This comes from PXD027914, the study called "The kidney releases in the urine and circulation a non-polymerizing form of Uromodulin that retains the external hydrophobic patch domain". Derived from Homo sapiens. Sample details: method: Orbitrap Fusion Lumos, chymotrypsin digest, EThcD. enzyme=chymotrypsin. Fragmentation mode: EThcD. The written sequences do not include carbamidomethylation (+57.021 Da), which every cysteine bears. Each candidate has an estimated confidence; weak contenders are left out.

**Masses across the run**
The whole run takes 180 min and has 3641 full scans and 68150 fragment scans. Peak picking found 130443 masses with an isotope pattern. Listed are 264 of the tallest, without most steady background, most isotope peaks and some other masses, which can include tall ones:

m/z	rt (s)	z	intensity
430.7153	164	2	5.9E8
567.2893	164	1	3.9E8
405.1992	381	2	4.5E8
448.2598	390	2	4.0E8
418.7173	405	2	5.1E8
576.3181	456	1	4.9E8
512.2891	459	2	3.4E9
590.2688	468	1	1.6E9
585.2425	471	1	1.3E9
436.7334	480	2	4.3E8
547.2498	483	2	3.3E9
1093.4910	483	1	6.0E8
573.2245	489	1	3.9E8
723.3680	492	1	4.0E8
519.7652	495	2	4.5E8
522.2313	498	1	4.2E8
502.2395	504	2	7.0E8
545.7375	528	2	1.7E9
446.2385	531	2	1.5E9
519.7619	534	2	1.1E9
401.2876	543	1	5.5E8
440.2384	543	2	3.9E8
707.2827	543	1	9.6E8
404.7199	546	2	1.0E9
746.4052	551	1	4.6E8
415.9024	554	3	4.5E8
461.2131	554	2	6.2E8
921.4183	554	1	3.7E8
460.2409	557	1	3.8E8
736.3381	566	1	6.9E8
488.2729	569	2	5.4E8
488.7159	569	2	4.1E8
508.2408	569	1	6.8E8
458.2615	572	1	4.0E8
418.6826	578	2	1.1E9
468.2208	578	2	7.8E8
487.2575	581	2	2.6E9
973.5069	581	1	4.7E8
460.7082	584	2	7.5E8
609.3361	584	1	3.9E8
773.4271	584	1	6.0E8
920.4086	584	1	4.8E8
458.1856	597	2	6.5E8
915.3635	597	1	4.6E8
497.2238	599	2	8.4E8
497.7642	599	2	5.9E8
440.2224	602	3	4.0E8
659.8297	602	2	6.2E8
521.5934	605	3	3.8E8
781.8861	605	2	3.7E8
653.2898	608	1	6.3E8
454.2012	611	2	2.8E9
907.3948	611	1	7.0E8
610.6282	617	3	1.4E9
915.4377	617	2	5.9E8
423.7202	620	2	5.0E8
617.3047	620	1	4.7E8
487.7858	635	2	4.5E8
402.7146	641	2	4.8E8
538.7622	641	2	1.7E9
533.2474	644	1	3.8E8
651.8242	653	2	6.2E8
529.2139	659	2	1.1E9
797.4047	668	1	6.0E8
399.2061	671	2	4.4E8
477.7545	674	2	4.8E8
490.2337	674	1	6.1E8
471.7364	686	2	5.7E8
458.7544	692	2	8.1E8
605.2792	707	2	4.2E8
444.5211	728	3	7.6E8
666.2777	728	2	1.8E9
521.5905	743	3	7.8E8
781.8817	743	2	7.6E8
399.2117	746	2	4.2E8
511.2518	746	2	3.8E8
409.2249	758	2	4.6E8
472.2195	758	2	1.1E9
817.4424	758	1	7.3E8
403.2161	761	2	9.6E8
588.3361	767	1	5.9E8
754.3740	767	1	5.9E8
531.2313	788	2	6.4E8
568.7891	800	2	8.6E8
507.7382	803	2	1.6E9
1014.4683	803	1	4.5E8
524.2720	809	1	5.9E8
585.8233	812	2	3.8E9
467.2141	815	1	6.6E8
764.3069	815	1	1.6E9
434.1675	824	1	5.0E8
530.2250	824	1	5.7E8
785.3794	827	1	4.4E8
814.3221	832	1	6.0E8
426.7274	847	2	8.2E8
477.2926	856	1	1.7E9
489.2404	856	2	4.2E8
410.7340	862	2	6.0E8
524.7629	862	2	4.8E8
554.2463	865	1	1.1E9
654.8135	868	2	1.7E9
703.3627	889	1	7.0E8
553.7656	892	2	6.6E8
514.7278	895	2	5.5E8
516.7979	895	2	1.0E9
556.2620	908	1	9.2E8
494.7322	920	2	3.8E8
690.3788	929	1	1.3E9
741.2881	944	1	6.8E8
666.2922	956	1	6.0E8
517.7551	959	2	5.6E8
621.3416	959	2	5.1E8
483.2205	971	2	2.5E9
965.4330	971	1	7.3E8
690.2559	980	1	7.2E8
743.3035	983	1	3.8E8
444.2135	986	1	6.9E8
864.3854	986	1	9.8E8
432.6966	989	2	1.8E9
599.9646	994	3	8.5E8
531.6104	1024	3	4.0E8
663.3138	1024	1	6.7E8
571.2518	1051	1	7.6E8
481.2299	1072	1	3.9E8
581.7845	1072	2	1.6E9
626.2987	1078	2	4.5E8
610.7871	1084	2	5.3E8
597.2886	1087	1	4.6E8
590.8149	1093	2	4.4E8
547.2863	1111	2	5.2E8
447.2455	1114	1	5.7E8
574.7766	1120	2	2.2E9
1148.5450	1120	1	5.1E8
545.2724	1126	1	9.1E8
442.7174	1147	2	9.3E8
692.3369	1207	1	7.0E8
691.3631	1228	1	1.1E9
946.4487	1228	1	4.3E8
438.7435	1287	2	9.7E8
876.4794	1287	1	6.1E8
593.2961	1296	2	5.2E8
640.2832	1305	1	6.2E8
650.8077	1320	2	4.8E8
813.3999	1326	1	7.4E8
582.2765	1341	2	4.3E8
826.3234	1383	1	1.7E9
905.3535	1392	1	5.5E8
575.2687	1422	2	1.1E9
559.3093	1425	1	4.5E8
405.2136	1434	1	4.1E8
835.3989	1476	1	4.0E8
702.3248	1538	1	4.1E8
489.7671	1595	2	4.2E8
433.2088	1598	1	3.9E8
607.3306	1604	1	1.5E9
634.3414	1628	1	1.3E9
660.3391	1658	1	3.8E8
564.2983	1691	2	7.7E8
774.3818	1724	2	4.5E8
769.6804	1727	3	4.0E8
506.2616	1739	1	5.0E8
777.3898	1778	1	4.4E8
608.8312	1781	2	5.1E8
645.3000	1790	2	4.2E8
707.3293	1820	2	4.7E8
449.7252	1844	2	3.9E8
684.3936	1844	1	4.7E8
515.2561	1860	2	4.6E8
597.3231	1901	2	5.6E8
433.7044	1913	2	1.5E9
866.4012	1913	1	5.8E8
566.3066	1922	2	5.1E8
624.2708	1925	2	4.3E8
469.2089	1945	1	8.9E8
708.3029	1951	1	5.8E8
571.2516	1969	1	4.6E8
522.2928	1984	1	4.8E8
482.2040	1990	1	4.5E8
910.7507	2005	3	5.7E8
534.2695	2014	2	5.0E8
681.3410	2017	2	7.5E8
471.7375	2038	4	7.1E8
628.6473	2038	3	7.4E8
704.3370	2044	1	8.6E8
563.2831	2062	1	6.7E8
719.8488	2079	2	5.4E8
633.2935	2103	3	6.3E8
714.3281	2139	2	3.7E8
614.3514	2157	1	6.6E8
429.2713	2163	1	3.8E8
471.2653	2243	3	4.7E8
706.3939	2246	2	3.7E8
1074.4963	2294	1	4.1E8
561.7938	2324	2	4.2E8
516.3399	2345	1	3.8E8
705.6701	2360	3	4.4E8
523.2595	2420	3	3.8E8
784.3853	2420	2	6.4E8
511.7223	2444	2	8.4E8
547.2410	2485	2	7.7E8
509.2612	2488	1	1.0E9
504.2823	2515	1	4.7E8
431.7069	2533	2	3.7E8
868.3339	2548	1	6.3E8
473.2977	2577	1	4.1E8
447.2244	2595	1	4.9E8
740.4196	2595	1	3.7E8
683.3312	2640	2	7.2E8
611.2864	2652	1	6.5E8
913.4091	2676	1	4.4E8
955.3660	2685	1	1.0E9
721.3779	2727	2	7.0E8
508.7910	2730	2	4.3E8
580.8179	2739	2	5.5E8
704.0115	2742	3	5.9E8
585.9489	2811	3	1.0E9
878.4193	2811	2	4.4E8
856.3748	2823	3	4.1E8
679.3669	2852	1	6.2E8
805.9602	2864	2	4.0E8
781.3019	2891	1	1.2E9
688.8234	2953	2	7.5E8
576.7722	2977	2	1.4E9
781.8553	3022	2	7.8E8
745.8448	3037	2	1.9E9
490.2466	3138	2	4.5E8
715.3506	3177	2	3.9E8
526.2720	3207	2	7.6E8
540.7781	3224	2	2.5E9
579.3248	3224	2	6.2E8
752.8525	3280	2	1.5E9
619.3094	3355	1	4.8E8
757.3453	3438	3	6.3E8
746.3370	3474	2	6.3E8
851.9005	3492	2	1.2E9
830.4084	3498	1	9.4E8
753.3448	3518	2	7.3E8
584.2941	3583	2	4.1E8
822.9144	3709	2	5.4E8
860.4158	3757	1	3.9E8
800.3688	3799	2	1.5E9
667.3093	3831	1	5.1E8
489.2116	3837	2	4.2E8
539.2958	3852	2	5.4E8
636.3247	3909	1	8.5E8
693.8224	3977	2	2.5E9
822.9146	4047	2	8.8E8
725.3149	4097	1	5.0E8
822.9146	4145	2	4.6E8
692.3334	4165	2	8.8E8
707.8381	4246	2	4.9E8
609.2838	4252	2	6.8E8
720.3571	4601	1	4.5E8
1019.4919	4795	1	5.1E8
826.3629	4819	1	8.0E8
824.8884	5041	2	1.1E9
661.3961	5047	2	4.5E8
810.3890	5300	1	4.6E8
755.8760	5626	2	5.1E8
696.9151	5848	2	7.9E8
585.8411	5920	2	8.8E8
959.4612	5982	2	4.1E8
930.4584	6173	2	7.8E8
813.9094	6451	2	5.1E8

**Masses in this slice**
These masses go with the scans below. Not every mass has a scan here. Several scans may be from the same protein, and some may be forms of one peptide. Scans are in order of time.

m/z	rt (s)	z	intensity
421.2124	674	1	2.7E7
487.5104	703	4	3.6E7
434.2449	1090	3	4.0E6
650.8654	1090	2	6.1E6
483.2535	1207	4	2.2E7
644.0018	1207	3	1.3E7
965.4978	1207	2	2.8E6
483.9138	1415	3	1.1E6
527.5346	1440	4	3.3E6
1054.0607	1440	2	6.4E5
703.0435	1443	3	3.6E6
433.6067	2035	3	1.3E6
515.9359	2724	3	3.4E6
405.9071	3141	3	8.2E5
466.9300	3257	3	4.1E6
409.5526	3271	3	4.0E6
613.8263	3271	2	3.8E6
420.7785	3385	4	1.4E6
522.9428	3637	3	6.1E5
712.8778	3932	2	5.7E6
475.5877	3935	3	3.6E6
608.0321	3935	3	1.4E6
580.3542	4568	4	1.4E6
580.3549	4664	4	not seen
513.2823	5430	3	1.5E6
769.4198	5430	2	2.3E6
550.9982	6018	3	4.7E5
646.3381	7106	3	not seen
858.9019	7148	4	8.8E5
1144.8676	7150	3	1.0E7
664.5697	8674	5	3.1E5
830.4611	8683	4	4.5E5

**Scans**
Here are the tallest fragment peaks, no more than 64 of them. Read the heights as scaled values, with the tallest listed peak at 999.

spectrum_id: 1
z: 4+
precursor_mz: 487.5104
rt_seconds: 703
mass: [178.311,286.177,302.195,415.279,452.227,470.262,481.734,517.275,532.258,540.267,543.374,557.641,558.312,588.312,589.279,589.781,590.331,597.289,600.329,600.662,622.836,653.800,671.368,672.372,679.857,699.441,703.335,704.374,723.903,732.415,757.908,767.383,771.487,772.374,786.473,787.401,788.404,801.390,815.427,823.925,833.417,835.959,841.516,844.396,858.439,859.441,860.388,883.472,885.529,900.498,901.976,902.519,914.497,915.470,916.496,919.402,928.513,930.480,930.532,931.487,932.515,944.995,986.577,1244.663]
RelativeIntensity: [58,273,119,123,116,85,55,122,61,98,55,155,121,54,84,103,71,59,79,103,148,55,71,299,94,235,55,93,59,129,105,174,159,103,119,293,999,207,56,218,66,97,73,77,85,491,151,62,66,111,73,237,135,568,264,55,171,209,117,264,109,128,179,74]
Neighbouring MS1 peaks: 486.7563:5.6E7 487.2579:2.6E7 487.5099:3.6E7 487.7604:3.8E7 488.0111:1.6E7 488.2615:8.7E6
Assignment: QRIKVENTEENRRQF 99%
Peak identities: y8++ at 540.267, y9++ at 597.289, z4 at 590.331, z5 at 704.374, z6 at 833.417, z7++ at 481.734, z8++ at 532.258, z9++ at 589.279, z10++ at 653.800, z11++ at 703.335, z12++ at 767.383, z13++ at 823.925, z14++ at 901.976, c2 at 302.195, c3 at 415.279, c4 at 543.374, c6 at 771.487, c7 at 885.529, c8 at 986.577, c9++ at 558.312, c10 at 1244.663, c10++ at 622.836, c11++ at 679.857, c12++ at 757.908, c13++ at 835.959, c13+++ at 557.641, c14+++ at 600.329, z9++ M+1 at 589.781, c14+++ M+1 at 600.662

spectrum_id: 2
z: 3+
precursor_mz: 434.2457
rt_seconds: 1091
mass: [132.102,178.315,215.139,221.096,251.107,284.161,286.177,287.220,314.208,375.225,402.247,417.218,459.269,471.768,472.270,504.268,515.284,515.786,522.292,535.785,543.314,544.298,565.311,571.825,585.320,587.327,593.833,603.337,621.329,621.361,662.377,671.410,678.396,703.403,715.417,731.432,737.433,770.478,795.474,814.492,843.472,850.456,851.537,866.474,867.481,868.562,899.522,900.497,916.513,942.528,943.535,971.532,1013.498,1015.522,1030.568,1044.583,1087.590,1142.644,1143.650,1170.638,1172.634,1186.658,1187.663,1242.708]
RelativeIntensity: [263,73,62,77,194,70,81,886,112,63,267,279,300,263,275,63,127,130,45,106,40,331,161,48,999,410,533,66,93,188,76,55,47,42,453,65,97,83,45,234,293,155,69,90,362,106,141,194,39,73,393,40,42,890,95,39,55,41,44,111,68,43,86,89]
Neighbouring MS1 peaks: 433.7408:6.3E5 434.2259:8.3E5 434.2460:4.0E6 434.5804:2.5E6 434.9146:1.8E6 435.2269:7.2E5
Assignment: LRDGQKVESGVL 99%
Peak identities: y1 at 132.102, y4 at 375.225, y5 at 504.268, y6 at 603.337, y7 at 731.432, y9 at 916.513, z8 at 843.472, z9 at 900.497, z10 at 1015.522, b10++ at 535.785, b11++ at 585.320, c2 at 287.220, c3 at 402.247, c4 at 459.269, c5 at 587.327, c6 at 715.417, c7 at 814.492, c8 at 943.535, c8++ at 472.270, c9 at 1030.568, c9++ at 515.786, c10 at 1087.590, c10++ at 544.298, c11 at 1186.658, c11++ at 593.833, z11+H at 1172.634, c8-H at 942.528

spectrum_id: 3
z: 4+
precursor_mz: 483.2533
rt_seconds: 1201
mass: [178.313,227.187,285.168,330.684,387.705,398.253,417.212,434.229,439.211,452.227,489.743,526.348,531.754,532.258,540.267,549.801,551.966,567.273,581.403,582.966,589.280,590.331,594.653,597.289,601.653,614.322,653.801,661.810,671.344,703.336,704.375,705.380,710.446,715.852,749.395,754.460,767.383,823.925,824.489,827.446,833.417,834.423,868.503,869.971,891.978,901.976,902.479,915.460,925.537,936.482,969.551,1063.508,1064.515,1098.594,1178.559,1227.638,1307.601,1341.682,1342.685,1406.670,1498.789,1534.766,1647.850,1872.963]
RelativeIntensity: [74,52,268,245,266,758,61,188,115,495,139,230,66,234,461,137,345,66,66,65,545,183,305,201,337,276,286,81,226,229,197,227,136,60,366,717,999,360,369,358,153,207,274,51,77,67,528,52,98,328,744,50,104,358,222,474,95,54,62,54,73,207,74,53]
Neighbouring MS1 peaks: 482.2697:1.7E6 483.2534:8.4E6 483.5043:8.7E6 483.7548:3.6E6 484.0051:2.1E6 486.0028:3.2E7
Relative to scan 1, this peptide measures about 17.03 Da lighter. Recurring here: scan 1's z6, z8++, z9++, z10++, z11++, z12++, z13++ and z14++. Moved by the same mass: scan 1's c2 to 285.168, c3 to 398.253, c4 to 526.348, c6 to 754.460, c7 to 868.503.
Assignment: (pyro)-QRIKVENTEENRRQF 99%
Peak identities: y7++ at 489.743, y8++ at 540.267, y9++ at 597.289, y10++ at 661.810, z3 at 434.229, z4 at 590.331, z5 at 704.375, z6 at 833.417, z6++ at 417.212, z8 at 1063.508, z8++ at 532.258, z9++ at 589.280, z10++ at 653.801, z11++ at 703.336, z12++ at 767.383, z13++ at 823.925, z14++ at 901.976, z14+++ at 601.653, c2 at 285.168, c3 at 398.253, c4 at 526.348, c6 at 754.460, c7 at 868.503, c8 at 969.551, c9 at 1098.594, c9++ at 549.801, c10 at 1227.638, c10++ at 614.322, c11 at 1341.682, c11++ at 671.344, c12++ at 749.395, c13++ at 827.446, c13+++ at 551.966, c14+++ at 594.653, y8-NH3++ at 531.754, z5+H at 705.380, z6+H at 834.423, z8+H at 1064.515, z9+H at 1178.559, z10+H at 1307.601, z11+H at 1406.670, z12+H at 1534.766, z13+H at 1647.850, c11 M+1 at 1342.685

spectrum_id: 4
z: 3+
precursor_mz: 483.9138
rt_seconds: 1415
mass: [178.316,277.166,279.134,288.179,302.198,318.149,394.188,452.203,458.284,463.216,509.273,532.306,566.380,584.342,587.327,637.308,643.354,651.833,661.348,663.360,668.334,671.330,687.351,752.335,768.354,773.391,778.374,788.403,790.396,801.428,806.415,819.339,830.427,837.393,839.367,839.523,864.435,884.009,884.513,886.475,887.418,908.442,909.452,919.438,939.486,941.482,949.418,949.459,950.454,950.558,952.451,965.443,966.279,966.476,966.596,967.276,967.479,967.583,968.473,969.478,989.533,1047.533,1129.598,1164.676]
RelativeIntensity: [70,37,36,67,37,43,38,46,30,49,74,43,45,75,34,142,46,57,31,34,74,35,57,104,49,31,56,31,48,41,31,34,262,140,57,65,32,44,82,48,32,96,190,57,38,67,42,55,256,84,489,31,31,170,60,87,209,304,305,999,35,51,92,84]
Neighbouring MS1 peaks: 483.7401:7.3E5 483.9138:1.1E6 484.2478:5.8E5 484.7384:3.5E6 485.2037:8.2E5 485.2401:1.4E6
Assignment: TSQEDLVEKKCL 70%; or none of these 30%
Peak identities: z4 at 532.306, z5 at 661.348, c4 at 463.216, c7 at 790.396, c8 at 919.438, c9 at 1047.533, c11++ at 668.334, z8+H at 989.533

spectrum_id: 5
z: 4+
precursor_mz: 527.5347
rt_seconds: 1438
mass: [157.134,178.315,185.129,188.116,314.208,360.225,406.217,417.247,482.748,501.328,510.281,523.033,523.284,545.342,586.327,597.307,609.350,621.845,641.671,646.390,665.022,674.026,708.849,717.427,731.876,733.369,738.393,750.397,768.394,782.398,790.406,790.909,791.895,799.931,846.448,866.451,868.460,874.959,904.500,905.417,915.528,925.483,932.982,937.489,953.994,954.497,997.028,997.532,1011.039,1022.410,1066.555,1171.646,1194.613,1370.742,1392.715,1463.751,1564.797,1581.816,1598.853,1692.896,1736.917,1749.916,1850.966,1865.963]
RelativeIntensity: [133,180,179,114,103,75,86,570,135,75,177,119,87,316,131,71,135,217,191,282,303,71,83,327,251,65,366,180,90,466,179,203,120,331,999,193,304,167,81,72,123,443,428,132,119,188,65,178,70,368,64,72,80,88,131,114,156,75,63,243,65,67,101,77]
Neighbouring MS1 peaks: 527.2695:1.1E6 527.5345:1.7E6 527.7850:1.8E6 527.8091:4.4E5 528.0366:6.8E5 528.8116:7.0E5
Assignment: AIGTGKTATPQQAQEVHEKL 99%
Peak identities: y14++ at 790.406, y17 at 1865.963, y18+++ at 641.671, z4 at 510.281, z5 at 609.350, z6 at 738.393, z7 at 866.451, z8 at 937.489, z10++ at 597.307, z13++ at 731.876, z14++ at 782.398, z15++ at 846.448, z16++ at 874.959, z17++ at 925.483, z18++ at 953.994, z19+++ at 674.026, b2 at 185.129, b16 at 1581.816, c4 at 360.225, c5 at 417.247, c6 at 545.342, c7 at 646.390, c8 at 717.427, c10 at 915.528, c12 at 1171.646, c12++ at 586.327, c13++ at 621.845, c14 at 1370.742, c15++ at 750.397, c16 at 1598.853, c16++ at 799.931, c17++ at 868.460, c18++ at 932.982, c19++ at 997.028, c19+++ at 665.022, z9+H at 1066.555, z10+H at 1194.613, z12+H at 1392.715, z13+H at 1463.751, z15+H at 1692.896, z16+H at 1749.916, z17+H at 1850.966, b15-NH3++ at 733.369, b16-NH3 at 1564.797, a2 at 157.134, parent-H2O++++ at 523.033, parent-NH3++++ at 523.284, y14++ M+1 at 790.909, z18++ M+1 at 954.497

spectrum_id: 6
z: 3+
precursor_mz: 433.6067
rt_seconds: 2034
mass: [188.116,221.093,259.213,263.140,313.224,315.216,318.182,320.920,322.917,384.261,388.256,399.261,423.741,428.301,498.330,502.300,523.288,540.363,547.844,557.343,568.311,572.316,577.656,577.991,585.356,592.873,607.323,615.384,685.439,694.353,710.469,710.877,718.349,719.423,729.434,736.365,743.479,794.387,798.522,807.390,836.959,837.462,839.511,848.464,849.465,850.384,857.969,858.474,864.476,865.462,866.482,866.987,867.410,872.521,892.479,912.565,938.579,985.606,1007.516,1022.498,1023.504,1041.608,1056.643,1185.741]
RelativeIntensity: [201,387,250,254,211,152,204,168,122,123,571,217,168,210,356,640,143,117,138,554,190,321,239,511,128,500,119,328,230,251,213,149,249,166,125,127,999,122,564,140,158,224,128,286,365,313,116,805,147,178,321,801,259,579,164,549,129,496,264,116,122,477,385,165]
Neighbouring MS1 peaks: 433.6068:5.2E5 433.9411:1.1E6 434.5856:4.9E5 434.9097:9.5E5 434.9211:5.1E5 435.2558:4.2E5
Assignment: IKENLKEIAKL 99%
Peak identities: z3 at 315.216, z4 at 428.301, z5 at 557.343, z6 at 685.439, z7 at 798.522, z8 at 912.565, z9 at 1041.608, z10++ at 585.356, c2 at 259.213, c3 at 388.256, c4 at 502.300, c5 at 615.384, c6 at 743.479, c7 at 872.521, c8 at 985.606, c9 at 1056.643, c10++ at 592.873, y3-H2O at 313.224, y7-NH3++ at 399.261

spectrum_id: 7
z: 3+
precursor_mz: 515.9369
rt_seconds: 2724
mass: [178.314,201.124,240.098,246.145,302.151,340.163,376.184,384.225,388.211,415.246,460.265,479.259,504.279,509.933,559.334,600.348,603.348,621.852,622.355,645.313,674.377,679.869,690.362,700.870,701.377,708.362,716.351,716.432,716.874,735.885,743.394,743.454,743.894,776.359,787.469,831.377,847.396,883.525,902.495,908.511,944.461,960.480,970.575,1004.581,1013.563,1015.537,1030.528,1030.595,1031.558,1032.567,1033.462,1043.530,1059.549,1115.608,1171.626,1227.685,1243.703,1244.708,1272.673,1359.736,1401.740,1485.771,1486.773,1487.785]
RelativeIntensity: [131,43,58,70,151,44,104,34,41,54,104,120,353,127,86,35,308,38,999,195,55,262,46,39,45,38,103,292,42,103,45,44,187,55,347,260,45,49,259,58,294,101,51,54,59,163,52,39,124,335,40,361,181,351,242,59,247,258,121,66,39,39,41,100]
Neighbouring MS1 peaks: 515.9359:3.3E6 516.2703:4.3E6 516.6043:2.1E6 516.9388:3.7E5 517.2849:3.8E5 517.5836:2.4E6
Assignment: EQTKVIADNVKDW 99%
Peak identities: y6 at 776.359, y7 at 847.396, y8 at 960.480, y9 at 1059.549, z5 at 645.313, z7 at 831.377, z8 at 944.461, z9 at 1043.530, z10 at 1171.626, z11 at 1272.673, z12++ at 700.870, c3 at 376.184, c4 at 504.279, c5 at 603.348, c6 at 716.432, c7 at 787.469, c8 at 902.495, c10 at 1115.608, c11 at 1243.703, c11++ at 622.355, c12++ at 679.869, z12+H at 1401.740, b2-H2O at 240.098, c9-H at 1015.537, parent-H2O+++ at 509.933, z12++ M+1 at 701.377, c11 M+1 at 1244.708

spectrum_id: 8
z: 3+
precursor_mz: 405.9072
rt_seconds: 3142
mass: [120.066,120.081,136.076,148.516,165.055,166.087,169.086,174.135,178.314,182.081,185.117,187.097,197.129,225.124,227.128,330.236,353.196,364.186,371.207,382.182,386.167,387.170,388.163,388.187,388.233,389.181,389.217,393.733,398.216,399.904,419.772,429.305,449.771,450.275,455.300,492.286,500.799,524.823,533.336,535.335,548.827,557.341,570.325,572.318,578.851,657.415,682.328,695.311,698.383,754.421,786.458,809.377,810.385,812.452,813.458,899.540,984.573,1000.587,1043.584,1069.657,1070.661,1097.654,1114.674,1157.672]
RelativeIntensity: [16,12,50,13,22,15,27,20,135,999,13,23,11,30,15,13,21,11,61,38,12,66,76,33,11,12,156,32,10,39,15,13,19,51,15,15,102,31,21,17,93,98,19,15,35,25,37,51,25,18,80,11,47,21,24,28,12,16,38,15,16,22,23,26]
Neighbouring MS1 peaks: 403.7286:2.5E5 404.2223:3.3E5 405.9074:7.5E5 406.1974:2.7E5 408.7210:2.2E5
Assignment: unassigned

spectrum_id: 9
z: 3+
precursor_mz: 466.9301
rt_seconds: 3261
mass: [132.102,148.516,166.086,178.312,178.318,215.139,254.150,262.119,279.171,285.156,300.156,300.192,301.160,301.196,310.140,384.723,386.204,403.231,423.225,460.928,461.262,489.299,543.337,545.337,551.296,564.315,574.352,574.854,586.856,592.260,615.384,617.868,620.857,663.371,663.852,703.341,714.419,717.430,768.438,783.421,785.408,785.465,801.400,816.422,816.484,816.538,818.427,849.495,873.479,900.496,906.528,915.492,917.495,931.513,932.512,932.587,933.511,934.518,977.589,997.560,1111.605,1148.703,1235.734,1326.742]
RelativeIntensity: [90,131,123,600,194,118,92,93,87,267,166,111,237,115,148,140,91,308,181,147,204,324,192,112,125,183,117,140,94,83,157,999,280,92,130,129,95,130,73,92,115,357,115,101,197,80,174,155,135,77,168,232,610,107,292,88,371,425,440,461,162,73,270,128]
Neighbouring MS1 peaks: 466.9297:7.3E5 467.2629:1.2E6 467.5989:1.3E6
Assignment: GTINIVHPKLGSY 99%
Peak identities: y8 at 900.496, y10++ at 564.315, y11++ at 620.857, z5 at 551.296, z7 at 785.408, z9 at 997.560, z10 at 1111.605, z12++ at 663.371, b4 at 386.204, c4 at 403.231, c6 at 615.384, c8 at 849.495, c9 at 977.589, c9++ at 489.299, c11++ at 574.352, c12++ at 617.868, y7-H2O at 783.421, z12+H at 1326.742, b3-H2O at 254.150, parent-H2O+++ at 460.928, parent-H2O+++ M+1 at 461.262, c11++ M+1 at 574.854

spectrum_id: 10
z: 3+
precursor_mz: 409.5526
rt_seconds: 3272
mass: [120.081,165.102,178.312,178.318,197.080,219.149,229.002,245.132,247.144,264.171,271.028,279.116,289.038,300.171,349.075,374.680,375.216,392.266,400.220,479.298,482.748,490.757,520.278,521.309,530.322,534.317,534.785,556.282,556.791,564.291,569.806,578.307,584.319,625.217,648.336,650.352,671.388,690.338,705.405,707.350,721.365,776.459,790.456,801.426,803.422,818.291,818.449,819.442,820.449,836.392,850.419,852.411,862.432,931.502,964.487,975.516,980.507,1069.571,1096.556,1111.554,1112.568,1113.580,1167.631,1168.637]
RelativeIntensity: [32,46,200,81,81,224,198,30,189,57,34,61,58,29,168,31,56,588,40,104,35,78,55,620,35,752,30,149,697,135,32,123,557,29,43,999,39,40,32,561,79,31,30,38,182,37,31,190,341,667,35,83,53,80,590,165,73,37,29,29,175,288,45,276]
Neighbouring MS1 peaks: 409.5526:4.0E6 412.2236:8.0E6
Assignment: VFKEEDPIHL 99%
Peak identities: y4 at 479.298, y7 at 852.411, y8 at 980.507, y8++ at 490.757, y9++ at 564.291, z5 at 578.307, z6 at 707.350, z7 at 836.392, z8 at 964.487, z8++ at 482.748, z9 at 1111.554, z9++ at 556.282, b2 at 247.144, b6++ at 374.680, c2 at 264.171, c3 at 392.266, c4 at 521.309, c5 at 650.352, c7 at 862.432, c8 at 975.516, c9 at 1112.568, c9++ at 556.791, a2 at 219.149, imm F at 120.081

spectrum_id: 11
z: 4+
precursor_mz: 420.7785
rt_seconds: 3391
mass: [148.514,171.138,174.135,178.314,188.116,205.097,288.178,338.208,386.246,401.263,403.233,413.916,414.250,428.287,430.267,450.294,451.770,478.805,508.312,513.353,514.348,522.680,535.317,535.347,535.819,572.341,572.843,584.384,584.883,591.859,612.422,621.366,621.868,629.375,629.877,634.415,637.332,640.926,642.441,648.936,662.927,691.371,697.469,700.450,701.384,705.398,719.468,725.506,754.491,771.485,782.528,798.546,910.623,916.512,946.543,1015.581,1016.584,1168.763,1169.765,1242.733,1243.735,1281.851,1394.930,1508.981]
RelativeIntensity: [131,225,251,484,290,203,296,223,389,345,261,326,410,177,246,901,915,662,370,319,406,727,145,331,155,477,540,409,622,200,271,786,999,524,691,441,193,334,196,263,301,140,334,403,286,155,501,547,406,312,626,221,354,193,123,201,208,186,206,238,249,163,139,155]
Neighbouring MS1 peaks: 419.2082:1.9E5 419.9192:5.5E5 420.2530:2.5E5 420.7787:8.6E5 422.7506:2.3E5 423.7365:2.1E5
Assignment: RNILKEKGIVVGIKL 99%
Peak identities: y8 at 798.546, y12++ at 648.936, z5 at 513.353, z6 at 612.422, z7 at 725.506, z8 at 782.528, z9 at 910.623, z11++ at 584.384, z12++ at 640.926, z13++ at 697.469, z14++ at 754.491, c1 at 174.135, c2 at 288.178, c3 at 401.263, c4 at 514.348, c5 at 642.441, c6 at 771.485, c6++ at 386.246, c7++ at 450.294, c8++ at 478.805, c9++ at 535.347, c10 at 1168.763, c10++ at 584.883, c11++ at 634.415, c12++ at 662.927, c13++ at 719.468, c14+++ at 522.680, z12+H at 1281.851, z13+H at 1394.930, z14+H at 1508.981, c10 M+1 at 1169.765

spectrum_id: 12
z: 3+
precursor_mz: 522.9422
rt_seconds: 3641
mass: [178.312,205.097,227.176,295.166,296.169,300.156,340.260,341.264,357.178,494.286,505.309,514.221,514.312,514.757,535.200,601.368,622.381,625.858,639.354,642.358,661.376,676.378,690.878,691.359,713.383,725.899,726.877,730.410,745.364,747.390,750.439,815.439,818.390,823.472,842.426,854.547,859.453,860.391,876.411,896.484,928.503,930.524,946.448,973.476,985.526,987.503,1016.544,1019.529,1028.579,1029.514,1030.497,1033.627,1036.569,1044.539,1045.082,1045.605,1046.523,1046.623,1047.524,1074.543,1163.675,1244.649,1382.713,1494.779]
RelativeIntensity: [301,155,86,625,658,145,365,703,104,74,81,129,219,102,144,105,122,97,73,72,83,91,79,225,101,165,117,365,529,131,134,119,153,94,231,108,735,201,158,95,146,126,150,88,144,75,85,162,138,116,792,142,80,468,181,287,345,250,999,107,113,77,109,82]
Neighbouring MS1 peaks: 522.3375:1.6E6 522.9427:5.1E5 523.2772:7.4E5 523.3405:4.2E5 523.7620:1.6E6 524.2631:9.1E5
Assignment: GESDELIGQKVAHAL 90%
Peak identities: y8 at 823.472, y13++ at 690.878, z5 at 494.286, z6 at 622.381, z7 at 750.439, z10 at 1033.627, z12++ at 639.354, z14++ at 747.390, c5 at 535.200, c8 at 818.390, c9 at 946.448, c10 at 1074.543, c12 at 1244.649, c13++ at 691.359, c14++ at 726.877, z11+H at 1163.675, z14+H at 1494.779

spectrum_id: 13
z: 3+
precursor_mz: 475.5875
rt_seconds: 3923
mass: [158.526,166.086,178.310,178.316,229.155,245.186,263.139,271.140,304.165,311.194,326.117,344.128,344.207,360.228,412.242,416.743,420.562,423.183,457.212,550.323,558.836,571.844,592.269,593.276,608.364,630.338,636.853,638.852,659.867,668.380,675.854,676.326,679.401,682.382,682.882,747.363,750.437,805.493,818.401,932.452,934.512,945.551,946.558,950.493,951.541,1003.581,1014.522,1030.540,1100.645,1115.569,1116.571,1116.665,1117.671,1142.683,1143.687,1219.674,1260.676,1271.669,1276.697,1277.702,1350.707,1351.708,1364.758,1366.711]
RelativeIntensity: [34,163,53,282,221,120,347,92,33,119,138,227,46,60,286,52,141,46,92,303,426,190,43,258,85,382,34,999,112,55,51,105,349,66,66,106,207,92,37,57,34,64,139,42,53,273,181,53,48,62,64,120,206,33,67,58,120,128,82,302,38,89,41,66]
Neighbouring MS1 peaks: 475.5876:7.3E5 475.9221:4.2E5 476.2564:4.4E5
Assignment: HRTVPAAVPGICF 99%
Peak identities: y1 at 166.086, y2 at 326.117, y5 at 593.276, y10 at 1030.540, z3 at 423.183, z6 at 676.326, z7 at 747.363, z8 at 818.401, z10 at 1014.522, z11 at 1115.569, z12 at 1271.669, b8++ at 416.743, b11++ at 550.323, b12++ at 630.338, c2 at 311.194, c3 at 412.242, c5 at 608.364, c6 at 679.401, c7 at 750.437, c9 at 946.558, c10 at 1003.581, c11 at 1116.665, c11++ at 558.836, c12 at 1276.697, c12++ at 638.852, z11+H at 1116.571, c9-H at 945.551

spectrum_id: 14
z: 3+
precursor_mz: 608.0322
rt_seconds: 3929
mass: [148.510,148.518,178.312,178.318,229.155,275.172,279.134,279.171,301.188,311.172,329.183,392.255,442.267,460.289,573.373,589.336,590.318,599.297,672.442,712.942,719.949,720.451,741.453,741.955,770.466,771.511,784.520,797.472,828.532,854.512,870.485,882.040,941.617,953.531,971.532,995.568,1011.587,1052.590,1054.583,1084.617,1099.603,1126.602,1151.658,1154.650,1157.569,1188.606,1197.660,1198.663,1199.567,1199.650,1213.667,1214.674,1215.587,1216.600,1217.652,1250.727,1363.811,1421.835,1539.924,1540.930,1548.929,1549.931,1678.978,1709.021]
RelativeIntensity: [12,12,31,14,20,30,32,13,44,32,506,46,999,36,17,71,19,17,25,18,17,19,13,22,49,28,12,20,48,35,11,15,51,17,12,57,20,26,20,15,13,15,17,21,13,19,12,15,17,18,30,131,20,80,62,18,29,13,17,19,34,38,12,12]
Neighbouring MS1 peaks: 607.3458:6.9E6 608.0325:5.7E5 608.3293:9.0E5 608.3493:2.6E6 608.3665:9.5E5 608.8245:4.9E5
Assignment: KEKGIVVGIKLDQGGAPL 99%
Peak identities: y2 at 229.155, y10 at 1011.587, z10 at 995.568, z11 at 1052.590, z12 at 1151.658, z13 at 1250.727, z14 at 1363.811, z16 at 1548.929, b16++ at 797.472, c2 at 275.172, c4 at 460.289, c5 at 573.373, c6 at 672.442, c7 at 771.511, c8 at 828.532, c9 at 941.617, c14++ at 741.955, c15 at 1539.924, c15++ at 770.466, c17++ at 854.512, z15+H at 1421.835, z16+H at 1549.931, z17+H at 1678.978, c15 M+1 at 1540.930

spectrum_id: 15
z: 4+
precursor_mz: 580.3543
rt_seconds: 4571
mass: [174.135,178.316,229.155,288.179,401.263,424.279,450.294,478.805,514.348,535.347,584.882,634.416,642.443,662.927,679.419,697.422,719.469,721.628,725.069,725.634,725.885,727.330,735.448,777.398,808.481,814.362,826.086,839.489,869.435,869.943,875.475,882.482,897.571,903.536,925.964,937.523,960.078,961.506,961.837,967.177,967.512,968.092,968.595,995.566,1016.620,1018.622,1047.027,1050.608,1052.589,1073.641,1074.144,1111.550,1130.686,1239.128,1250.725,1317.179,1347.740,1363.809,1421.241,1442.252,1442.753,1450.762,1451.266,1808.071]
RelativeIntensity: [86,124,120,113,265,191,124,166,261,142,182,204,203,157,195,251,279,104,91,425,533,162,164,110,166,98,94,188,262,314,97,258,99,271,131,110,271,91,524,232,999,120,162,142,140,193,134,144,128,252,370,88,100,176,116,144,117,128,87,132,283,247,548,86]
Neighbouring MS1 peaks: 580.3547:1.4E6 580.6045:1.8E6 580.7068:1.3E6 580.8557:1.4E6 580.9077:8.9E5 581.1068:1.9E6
Compared with scan 14, the neutral mass is about 496.31 Da heavier. The peaks in common include that scan's y2, z10, z11, z13 and z14. Moved by the same mass, divided by the ion's charge: that scan's c15++ to 1018.622 (c19++ here).
Assignment: RNILKEKGIVVGIKLDQGGAPL 99%
Peak identities: y2 at 229.155, y19++ at 968.092, z9 at 882.482, z10 at 995.566, z11 at 1052.589, z13 at 1250.725, z14 at 1363.809, z17++ at 839.489, z18++ at 903.536, z19++ at 960.078, z20++ at 1016.620, z21++ at 1073.641, b20+++ at 697.422, c1 at 174.135, c2 at 288.179, c3 at 401.263, c4 at 514.348, c5 at 642.443, c7++ at 450.294, c8++ at 478.805, c9++ at 535.347, c10++ at 584.882, c11++ at 634.416, c12++ at 662.927, c13++ at 719.469, c16++ at 897.571, c19++ at 1018.622, c19+++ at 679.419, c21+++ at 735.448, y19++ M+1 at 968.595, z21++ M+1 at 1074.144

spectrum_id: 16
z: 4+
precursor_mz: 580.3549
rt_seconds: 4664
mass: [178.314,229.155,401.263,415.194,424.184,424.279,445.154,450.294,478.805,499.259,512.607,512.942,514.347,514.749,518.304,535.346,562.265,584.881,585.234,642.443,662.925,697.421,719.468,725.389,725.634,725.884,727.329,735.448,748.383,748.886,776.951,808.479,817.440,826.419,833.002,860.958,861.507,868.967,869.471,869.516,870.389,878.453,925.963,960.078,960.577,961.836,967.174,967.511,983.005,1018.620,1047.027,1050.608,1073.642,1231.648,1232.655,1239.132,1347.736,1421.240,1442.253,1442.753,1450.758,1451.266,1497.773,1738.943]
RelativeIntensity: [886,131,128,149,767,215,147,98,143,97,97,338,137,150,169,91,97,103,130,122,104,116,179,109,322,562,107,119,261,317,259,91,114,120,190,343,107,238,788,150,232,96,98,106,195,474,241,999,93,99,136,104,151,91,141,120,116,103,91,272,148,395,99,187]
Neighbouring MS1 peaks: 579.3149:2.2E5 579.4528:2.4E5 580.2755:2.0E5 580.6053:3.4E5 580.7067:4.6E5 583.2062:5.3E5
The same precursor as scan 15, but 2 min later. Recurring here: that scan's c10++, c12++, c13++, c19++, c21+++, y2, z19++ and z21++.
Assignment: RNILKEKGIVVGIKLDQGGAPL 90%
Peak identities: y2 at 229.155, z19++ at 960.078, z21++ at 1073.642, b20+++ at 697.421, c3 at 401.263, c4 at 514.347, c5 at 642.443, c7++ at 450.294, c8++ at 478.805, c9++ at 535.346, c10++ at 584.881, c12++ at 662.925, c13++ at 719.468, c19++ at 1018.620, c21+++ at 735.448, z19++ M+1 at 960.577

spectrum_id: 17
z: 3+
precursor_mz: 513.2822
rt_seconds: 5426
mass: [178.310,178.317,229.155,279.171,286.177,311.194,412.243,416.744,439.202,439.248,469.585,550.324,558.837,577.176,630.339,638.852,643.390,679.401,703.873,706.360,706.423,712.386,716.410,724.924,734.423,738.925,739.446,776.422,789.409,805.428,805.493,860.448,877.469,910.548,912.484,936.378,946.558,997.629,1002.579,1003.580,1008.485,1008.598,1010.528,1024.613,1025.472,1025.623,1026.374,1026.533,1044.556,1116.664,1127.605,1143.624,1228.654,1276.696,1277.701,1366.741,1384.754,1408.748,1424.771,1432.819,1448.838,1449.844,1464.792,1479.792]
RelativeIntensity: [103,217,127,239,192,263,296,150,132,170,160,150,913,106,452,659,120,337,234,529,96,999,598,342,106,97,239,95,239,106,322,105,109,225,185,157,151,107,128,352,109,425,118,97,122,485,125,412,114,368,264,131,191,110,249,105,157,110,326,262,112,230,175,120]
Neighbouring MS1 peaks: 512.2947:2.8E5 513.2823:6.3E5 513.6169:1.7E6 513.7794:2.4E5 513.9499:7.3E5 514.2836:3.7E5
Against scan 13, the neutral mass is about 113.08 Da heavier. The peaks in common include scan 13's c3, c6, c9, c10, c11, c11++, c12 and c12++. Moved by the same mass: that scan's y1 to 279.171 (y2 here), y2 to 439.202 (y3 here), y5 to 706.360 (y6 here), y10 to 1143.624 (y11 here), z6 to 789.409 (z7 here).
Assignment: HRTVPAAVPGICFL 99%
Peak identities: y2 at 279.171, y3 at 439.202, y6 at 706.360, y7 at 805.428, y10 at 1044.556, y11 at 1143.624, z7 at 789.409, z8 at 860.448, z11 at 1127.605, z12 at 1228.654, z13 at 1384.754, b8++ at 416.744, b11++ at 550.324, b12++ at 630.339, b13++ at 703.873, c2 at 311.194, c3 at 412.243, c6 at 679.401, c9 at 946.558, c10 at 1003.580, c11 at 1116.664, c11++ at 558.837, c12 at 1276.696, c12++ at 638.852, c13++ at 712.386, c10-H at 1002.579

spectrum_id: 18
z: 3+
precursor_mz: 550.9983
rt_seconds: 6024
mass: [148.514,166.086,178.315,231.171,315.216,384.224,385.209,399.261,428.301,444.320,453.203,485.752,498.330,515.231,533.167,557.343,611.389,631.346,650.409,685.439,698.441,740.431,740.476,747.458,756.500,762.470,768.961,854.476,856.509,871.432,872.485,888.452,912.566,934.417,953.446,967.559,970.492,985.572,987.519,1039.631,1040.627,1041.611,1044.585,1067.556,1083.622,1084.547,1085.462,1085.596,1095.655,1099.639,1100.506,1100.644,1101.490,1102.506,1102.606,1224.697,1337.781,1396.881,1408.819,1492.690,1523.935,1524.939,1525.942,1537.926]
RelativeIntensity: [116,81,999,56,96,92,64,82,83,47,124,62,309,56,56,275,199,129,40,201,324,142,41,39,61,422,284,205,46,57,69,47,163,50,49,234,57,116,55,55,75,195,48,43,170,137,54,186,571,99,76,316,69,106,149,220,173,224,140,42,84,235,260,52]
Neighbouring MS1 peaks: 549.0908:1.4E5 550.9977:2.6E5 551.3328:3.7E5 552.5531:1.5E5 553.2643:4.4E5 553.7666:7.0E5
Against scan 6, the neutral mass is about 352.17 Da heavier. The peaks in common include scan 6's z3, z4, z5, z6, z8 and z9. Moved by the same mass: that scan's c2 to 611.389 (c5 here), c3 to 740.431 (c6 here), c4 to 854.476 (c7 here), c5 to 967.559 (c8 here), c6 to 1095.655 (c9 here).
Assignment: (pyro)-QQLIKENLKEIAKL 99%
Peak identities: y4 at 444.320, z3 at 315.216, z4 at 428.301, z5 at 557.343, z6 at 685.439, z8 at 912.566, z9 at 1041.611, z12++ at 698.441, z13 at 1523.935, z13++ at 762.470, c5 at 611.389, c6 at 740.431, c7 at 854.476, c8 at 967.559, c9 at 1095.655, c10 at 1224.697, c11 at 1337.781, c12 at 1408.819, c13++ at 768.961, y7-NH3++ at 399.261, z12+H at 1396.881, z13+H at 1524.939, z13+H M+1 at 1525.942

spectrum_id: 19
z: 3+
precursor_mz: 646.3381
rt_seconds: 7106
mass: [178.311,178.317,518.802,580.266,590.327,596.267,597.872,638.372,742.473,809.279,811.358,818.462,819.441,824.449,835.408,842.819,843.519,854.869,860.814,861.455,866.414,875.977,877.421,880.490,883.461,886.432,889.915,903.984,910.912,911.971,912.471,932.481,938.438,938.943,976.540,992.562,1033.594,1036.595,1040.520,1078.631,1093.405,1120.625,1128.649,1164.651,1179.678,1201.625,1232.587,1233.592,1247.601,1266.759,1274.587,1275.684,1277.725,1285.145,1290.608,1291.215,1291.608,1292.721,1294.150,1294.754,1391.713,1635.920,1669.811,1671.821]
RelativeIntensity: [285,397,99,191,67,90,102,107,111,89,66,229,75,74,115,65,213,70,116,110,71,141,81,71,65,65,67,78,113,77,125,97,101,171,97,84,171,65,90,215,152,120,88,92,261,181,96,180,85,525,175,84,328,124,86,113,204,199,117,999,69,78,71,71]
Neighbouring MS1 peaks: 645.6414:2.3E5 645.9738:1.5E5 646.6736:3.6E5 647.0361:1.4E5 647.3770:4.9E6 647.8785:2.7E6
Against scan 12, the neutral mass is about 370.19 Da heavier. Moved by the same mass, divided by the ion's charge: that scan's c14++ to 911.971 (c18++ here), y13++ to 875.977 (y17++ here), z6 to 992.562 (z10 here), z7 to 1120.625 (z11 here), z12++ to 824.449 (z16++ here).
Assignment: GESDELIGQKVAHALAEGL 90%
Peak identities: y9 at 880.490, y17++ at 875.977, z10 at 992.562, z11 at 1120.625, z16++ at 824.449, z18++ at 932.481, c17++ at 883.461, c18++ at 911.971, c18++ M+1 at 912.471

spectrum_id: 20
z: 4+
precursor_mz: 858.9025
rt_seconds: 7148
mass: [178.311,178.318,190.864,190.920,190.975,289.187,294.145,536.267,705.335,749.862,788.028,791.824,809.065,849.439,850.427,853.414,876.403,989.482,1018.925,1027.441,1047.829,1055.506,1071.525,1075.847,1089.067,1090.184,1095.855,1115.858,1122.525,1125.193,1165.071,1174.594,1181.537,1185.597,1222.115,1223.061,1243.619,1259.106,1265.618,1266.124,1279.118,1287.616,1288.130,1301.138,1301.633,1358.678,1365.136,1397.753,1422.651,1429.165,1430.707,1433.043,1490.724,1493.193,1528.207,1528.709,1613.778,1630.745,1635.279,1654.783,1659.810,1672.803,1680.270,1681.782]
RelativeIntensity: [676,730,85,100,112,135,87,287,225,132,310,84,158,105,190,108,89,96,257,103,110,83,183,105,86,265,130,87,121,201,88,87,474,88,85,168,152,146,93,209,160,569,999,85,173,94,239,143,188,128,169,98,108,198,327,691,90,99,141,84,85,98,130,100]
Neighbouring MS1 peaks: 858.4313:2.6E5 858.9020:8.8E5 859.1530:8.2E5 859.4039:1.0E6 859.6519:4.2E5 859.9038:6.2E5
Assignment: ASICQQNGLVPIVEPEVIPDGDHDLEHCQY 99%
Peak identities: y20++ at 1181.537, y20+++ at 788.028, y22++ at 1287.616, z13++ at 791.824, z17++ at 1018.925, z21++ at 1223.061, z22+++ at 853.414, z24++ at 1365.136, z25++ at 1429.165, z26++ at 1493.193, z29+++ at 1115.858, b10 at 1071.525, c3 at 289.187, c6 at 705.335, c8 at 876.403, c9 at 989.482, c11 at 1185.597, c13 at 1397.753, c23++ at 1243.619, c24++ at 1301.138, c27++ at 1490.724, c29+++ at 1090.184, c24++ M+1 at 1301.633

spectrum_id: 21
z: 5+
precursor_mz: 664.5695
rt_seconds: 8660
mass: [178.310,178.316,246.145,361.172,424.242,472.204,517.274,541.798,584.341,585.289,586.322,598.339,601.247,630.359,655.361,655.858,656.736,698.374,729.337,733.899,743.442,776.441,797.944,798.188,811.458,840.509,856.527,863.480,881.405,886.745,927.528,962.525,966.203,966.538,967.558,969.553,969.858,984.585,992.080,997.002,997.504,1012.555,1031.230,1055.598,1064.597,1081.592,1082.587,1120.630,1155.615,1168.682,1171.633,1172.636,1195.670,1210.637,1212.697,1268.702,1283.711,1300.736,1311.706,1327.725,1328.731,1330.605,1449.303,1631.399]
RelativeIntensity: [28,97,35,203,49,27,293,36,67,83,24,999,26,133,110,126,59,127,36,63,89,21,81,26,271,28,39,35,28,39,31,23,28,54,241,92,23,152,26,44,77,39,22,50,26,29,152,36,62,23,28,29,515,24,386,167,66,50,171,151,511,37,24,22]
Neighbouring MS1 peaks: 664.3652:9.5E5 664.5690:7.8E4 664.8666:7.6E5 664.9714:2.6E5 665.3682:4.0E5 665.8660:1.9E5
Assignment: (ac)-AHRFPALTQEQKKELSEIAQSIVANGKGIL 60%; or none of these 40%
Peak identities: z17++ at 863.480, z18++ at 927.528, z20++ at 1055.598, z27+++ at 966.203, c3 at 424.242, c9 at 1081.592, c10 at 1210.637, c12++ at 733.899, c13++ at 797.944, c16++ at 962.525, c28+++ at 1031.230, y6-NH3 at 584.341, z27+++ M+1 at 966.538

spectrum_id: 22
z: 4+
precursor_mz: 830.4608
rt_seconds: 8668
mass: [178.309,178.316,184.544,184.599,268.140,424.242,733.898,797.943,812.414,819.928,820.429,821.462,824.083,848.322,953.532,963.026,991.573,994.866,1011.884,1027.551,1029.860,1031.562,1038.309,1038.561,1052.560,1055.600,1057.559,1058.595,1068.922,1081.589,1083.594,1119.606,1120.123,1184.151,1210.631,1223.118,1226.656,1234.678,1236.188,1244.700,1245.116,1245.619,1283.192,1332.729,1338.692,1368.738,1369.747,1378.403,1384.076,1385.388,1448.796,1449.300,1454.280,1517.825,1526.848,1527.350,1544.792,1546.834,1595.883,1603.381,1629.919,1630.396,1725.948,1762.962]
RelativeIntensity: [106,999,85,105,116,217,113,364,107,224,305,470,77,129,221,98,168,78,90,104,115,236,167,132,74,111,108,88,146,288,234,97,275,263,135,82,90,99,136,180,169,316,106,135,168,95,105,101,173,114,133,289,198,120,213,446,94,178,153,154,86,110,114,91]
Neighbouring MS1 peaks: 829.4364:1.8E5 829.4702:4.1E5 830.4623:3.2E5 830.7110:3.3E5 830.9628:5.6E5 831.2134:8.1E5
Assignment: (ac)-AHRFPALTQEQKKELSEIAQSIVANGKGIL 99%
Peak identities: y29++ at 1603.381, z17 at 1725.948, z19++ at 991.573, z20++ at 1055.600, z21++ at 1120.123, z22++ at 1184.151, z23++ at 1234.678, z27++ at 1448.796, z28++ at 1526.848, c2 at 268.140, c3 at 424.242, c8 at 953.532, c9 at 1081.589, c10 at 1210.631, c11 at 1338.692, c12++ at 733.898, c13++ at 797.943, c18++ at 1083.594, c21++ at 1226.656, c22++ at 1283.192, c23++ at 1332.729, c27++ at 1517.825, c29+++ at 1068.922, z27++ M+1 at 1449.300, z28++ M+1 at 1527.350

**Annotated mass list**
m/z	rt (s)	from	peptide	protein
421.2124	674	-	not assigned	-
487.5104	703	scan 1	QRIKVENTEENRRQF	ALDOB
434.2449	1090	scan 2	LRDGQKVESGVL	-
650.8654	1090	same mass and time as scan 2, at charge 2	LRDGQKVESGVL	-
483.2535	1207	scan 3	(pyro)-QRIKVENTEENRRQF	ALDOB
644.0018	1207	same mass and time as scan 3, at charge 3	(pyro)-QRIKVENTEENRRQF	ALDOB
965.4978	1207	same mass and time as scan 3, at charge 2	(pyro)-QRIKVENTEENRRQF	ALDOB
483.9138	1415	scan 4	TSQEDLVEKKCL (uncertain)	CFI, if the peptide is right
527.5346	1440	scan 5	AIGTGKTATPQQAQEVHEKL	TPI1
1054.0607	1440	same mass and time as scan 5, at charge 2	AIGTGKTATPQQAQEVHEKL	TPI1
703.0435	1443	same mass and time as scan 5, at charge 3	AIGTGKTATPQQAQEVHEKL	TPI1
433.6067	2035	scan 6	IKENLKEIAKL	ALDH6A1
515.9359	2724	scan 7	EQTKVIADNVKDW	TPI1
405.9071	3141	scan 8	not assigned	-
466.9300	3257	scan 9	GTINIVHPKLGSY	PSAT1
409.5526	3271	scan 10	VFKEEDPIHL	FCGR3A (or a close relative)
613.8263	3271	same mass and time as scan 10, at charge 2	VFKEEDPIHL	FCGR3A (or a close relative)
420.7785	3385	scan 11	RNILKEKGIVVGIKL	ALDOB
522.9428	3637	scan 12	GESDELIGQKVAHAL	TPI1
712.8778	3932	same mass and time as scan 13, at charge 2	HRTVPAAVPGICF	ALDOB
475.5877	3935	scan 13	HRTVPAAVPGICF	ALDOB
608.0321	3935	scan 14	KEKGIVVGIKLDQGGAPL	ALDOB
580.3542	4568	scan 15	RNILKEKGIVVGIKLDQGGAPL	ALDOB
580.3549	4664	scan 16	RNILKEKGIVVGIKLDQGGAPL	ALDOB
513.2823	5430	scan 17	HRTVPAAVPGICFL	ALDOB
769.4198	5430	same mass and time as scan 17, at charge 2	HRTVPAAVPGICFL	ALDOB
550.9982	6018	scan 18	(pyro)-QQLIKENLKEIAKL	ALDH6A1
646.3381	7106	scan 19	GESDELIGQKVAHALAEGL	TPI1
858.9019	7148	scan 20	ASICQQNGLVPIVEPEVIPDGDHDLEHCQY	ALDOB
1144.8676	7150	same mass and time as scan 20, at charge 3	ASICQQNGLVPIVEPEVIPDGDHDLEHCQY	ALDOB
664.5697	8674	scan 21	(ac)-AHRFPALTQEQKKELSEIAQSIVANGKGIL (uncertain)	ALDOB, if the peptide is right
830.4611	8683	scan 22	(ac)-AHRFPALTQEQKKELSEIAQSIVANGKGIL	ALDOB

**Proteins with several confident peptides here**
- Scans 1, 3, 11, 13, 14, 15, 16, 17, 20 and 22: 8 peptides of Fructose-bisphosphate aldolase B (ALDOB, P05062). These scans cover residues 2-31, 45-59, 95-116, 175-204 and 258-271 of its 364 residues. Scan 21 may belong here too.
- Scans 5, 7, 12 and 19: 4 peptides of Triosephosphate isomerase (TPI1, P60174). These scans cover residues 104-122, 146-158 and 170-189 of its 249 residues.
- Scans 6 and 18: 2 peptides of Methylmalonate-semialdehyde/malonate-semialdehyde dehydrogenase [acylating], mitochondrial (ALDH6A1, Q02252). These scans cover residues 109-122 of its 535 residues.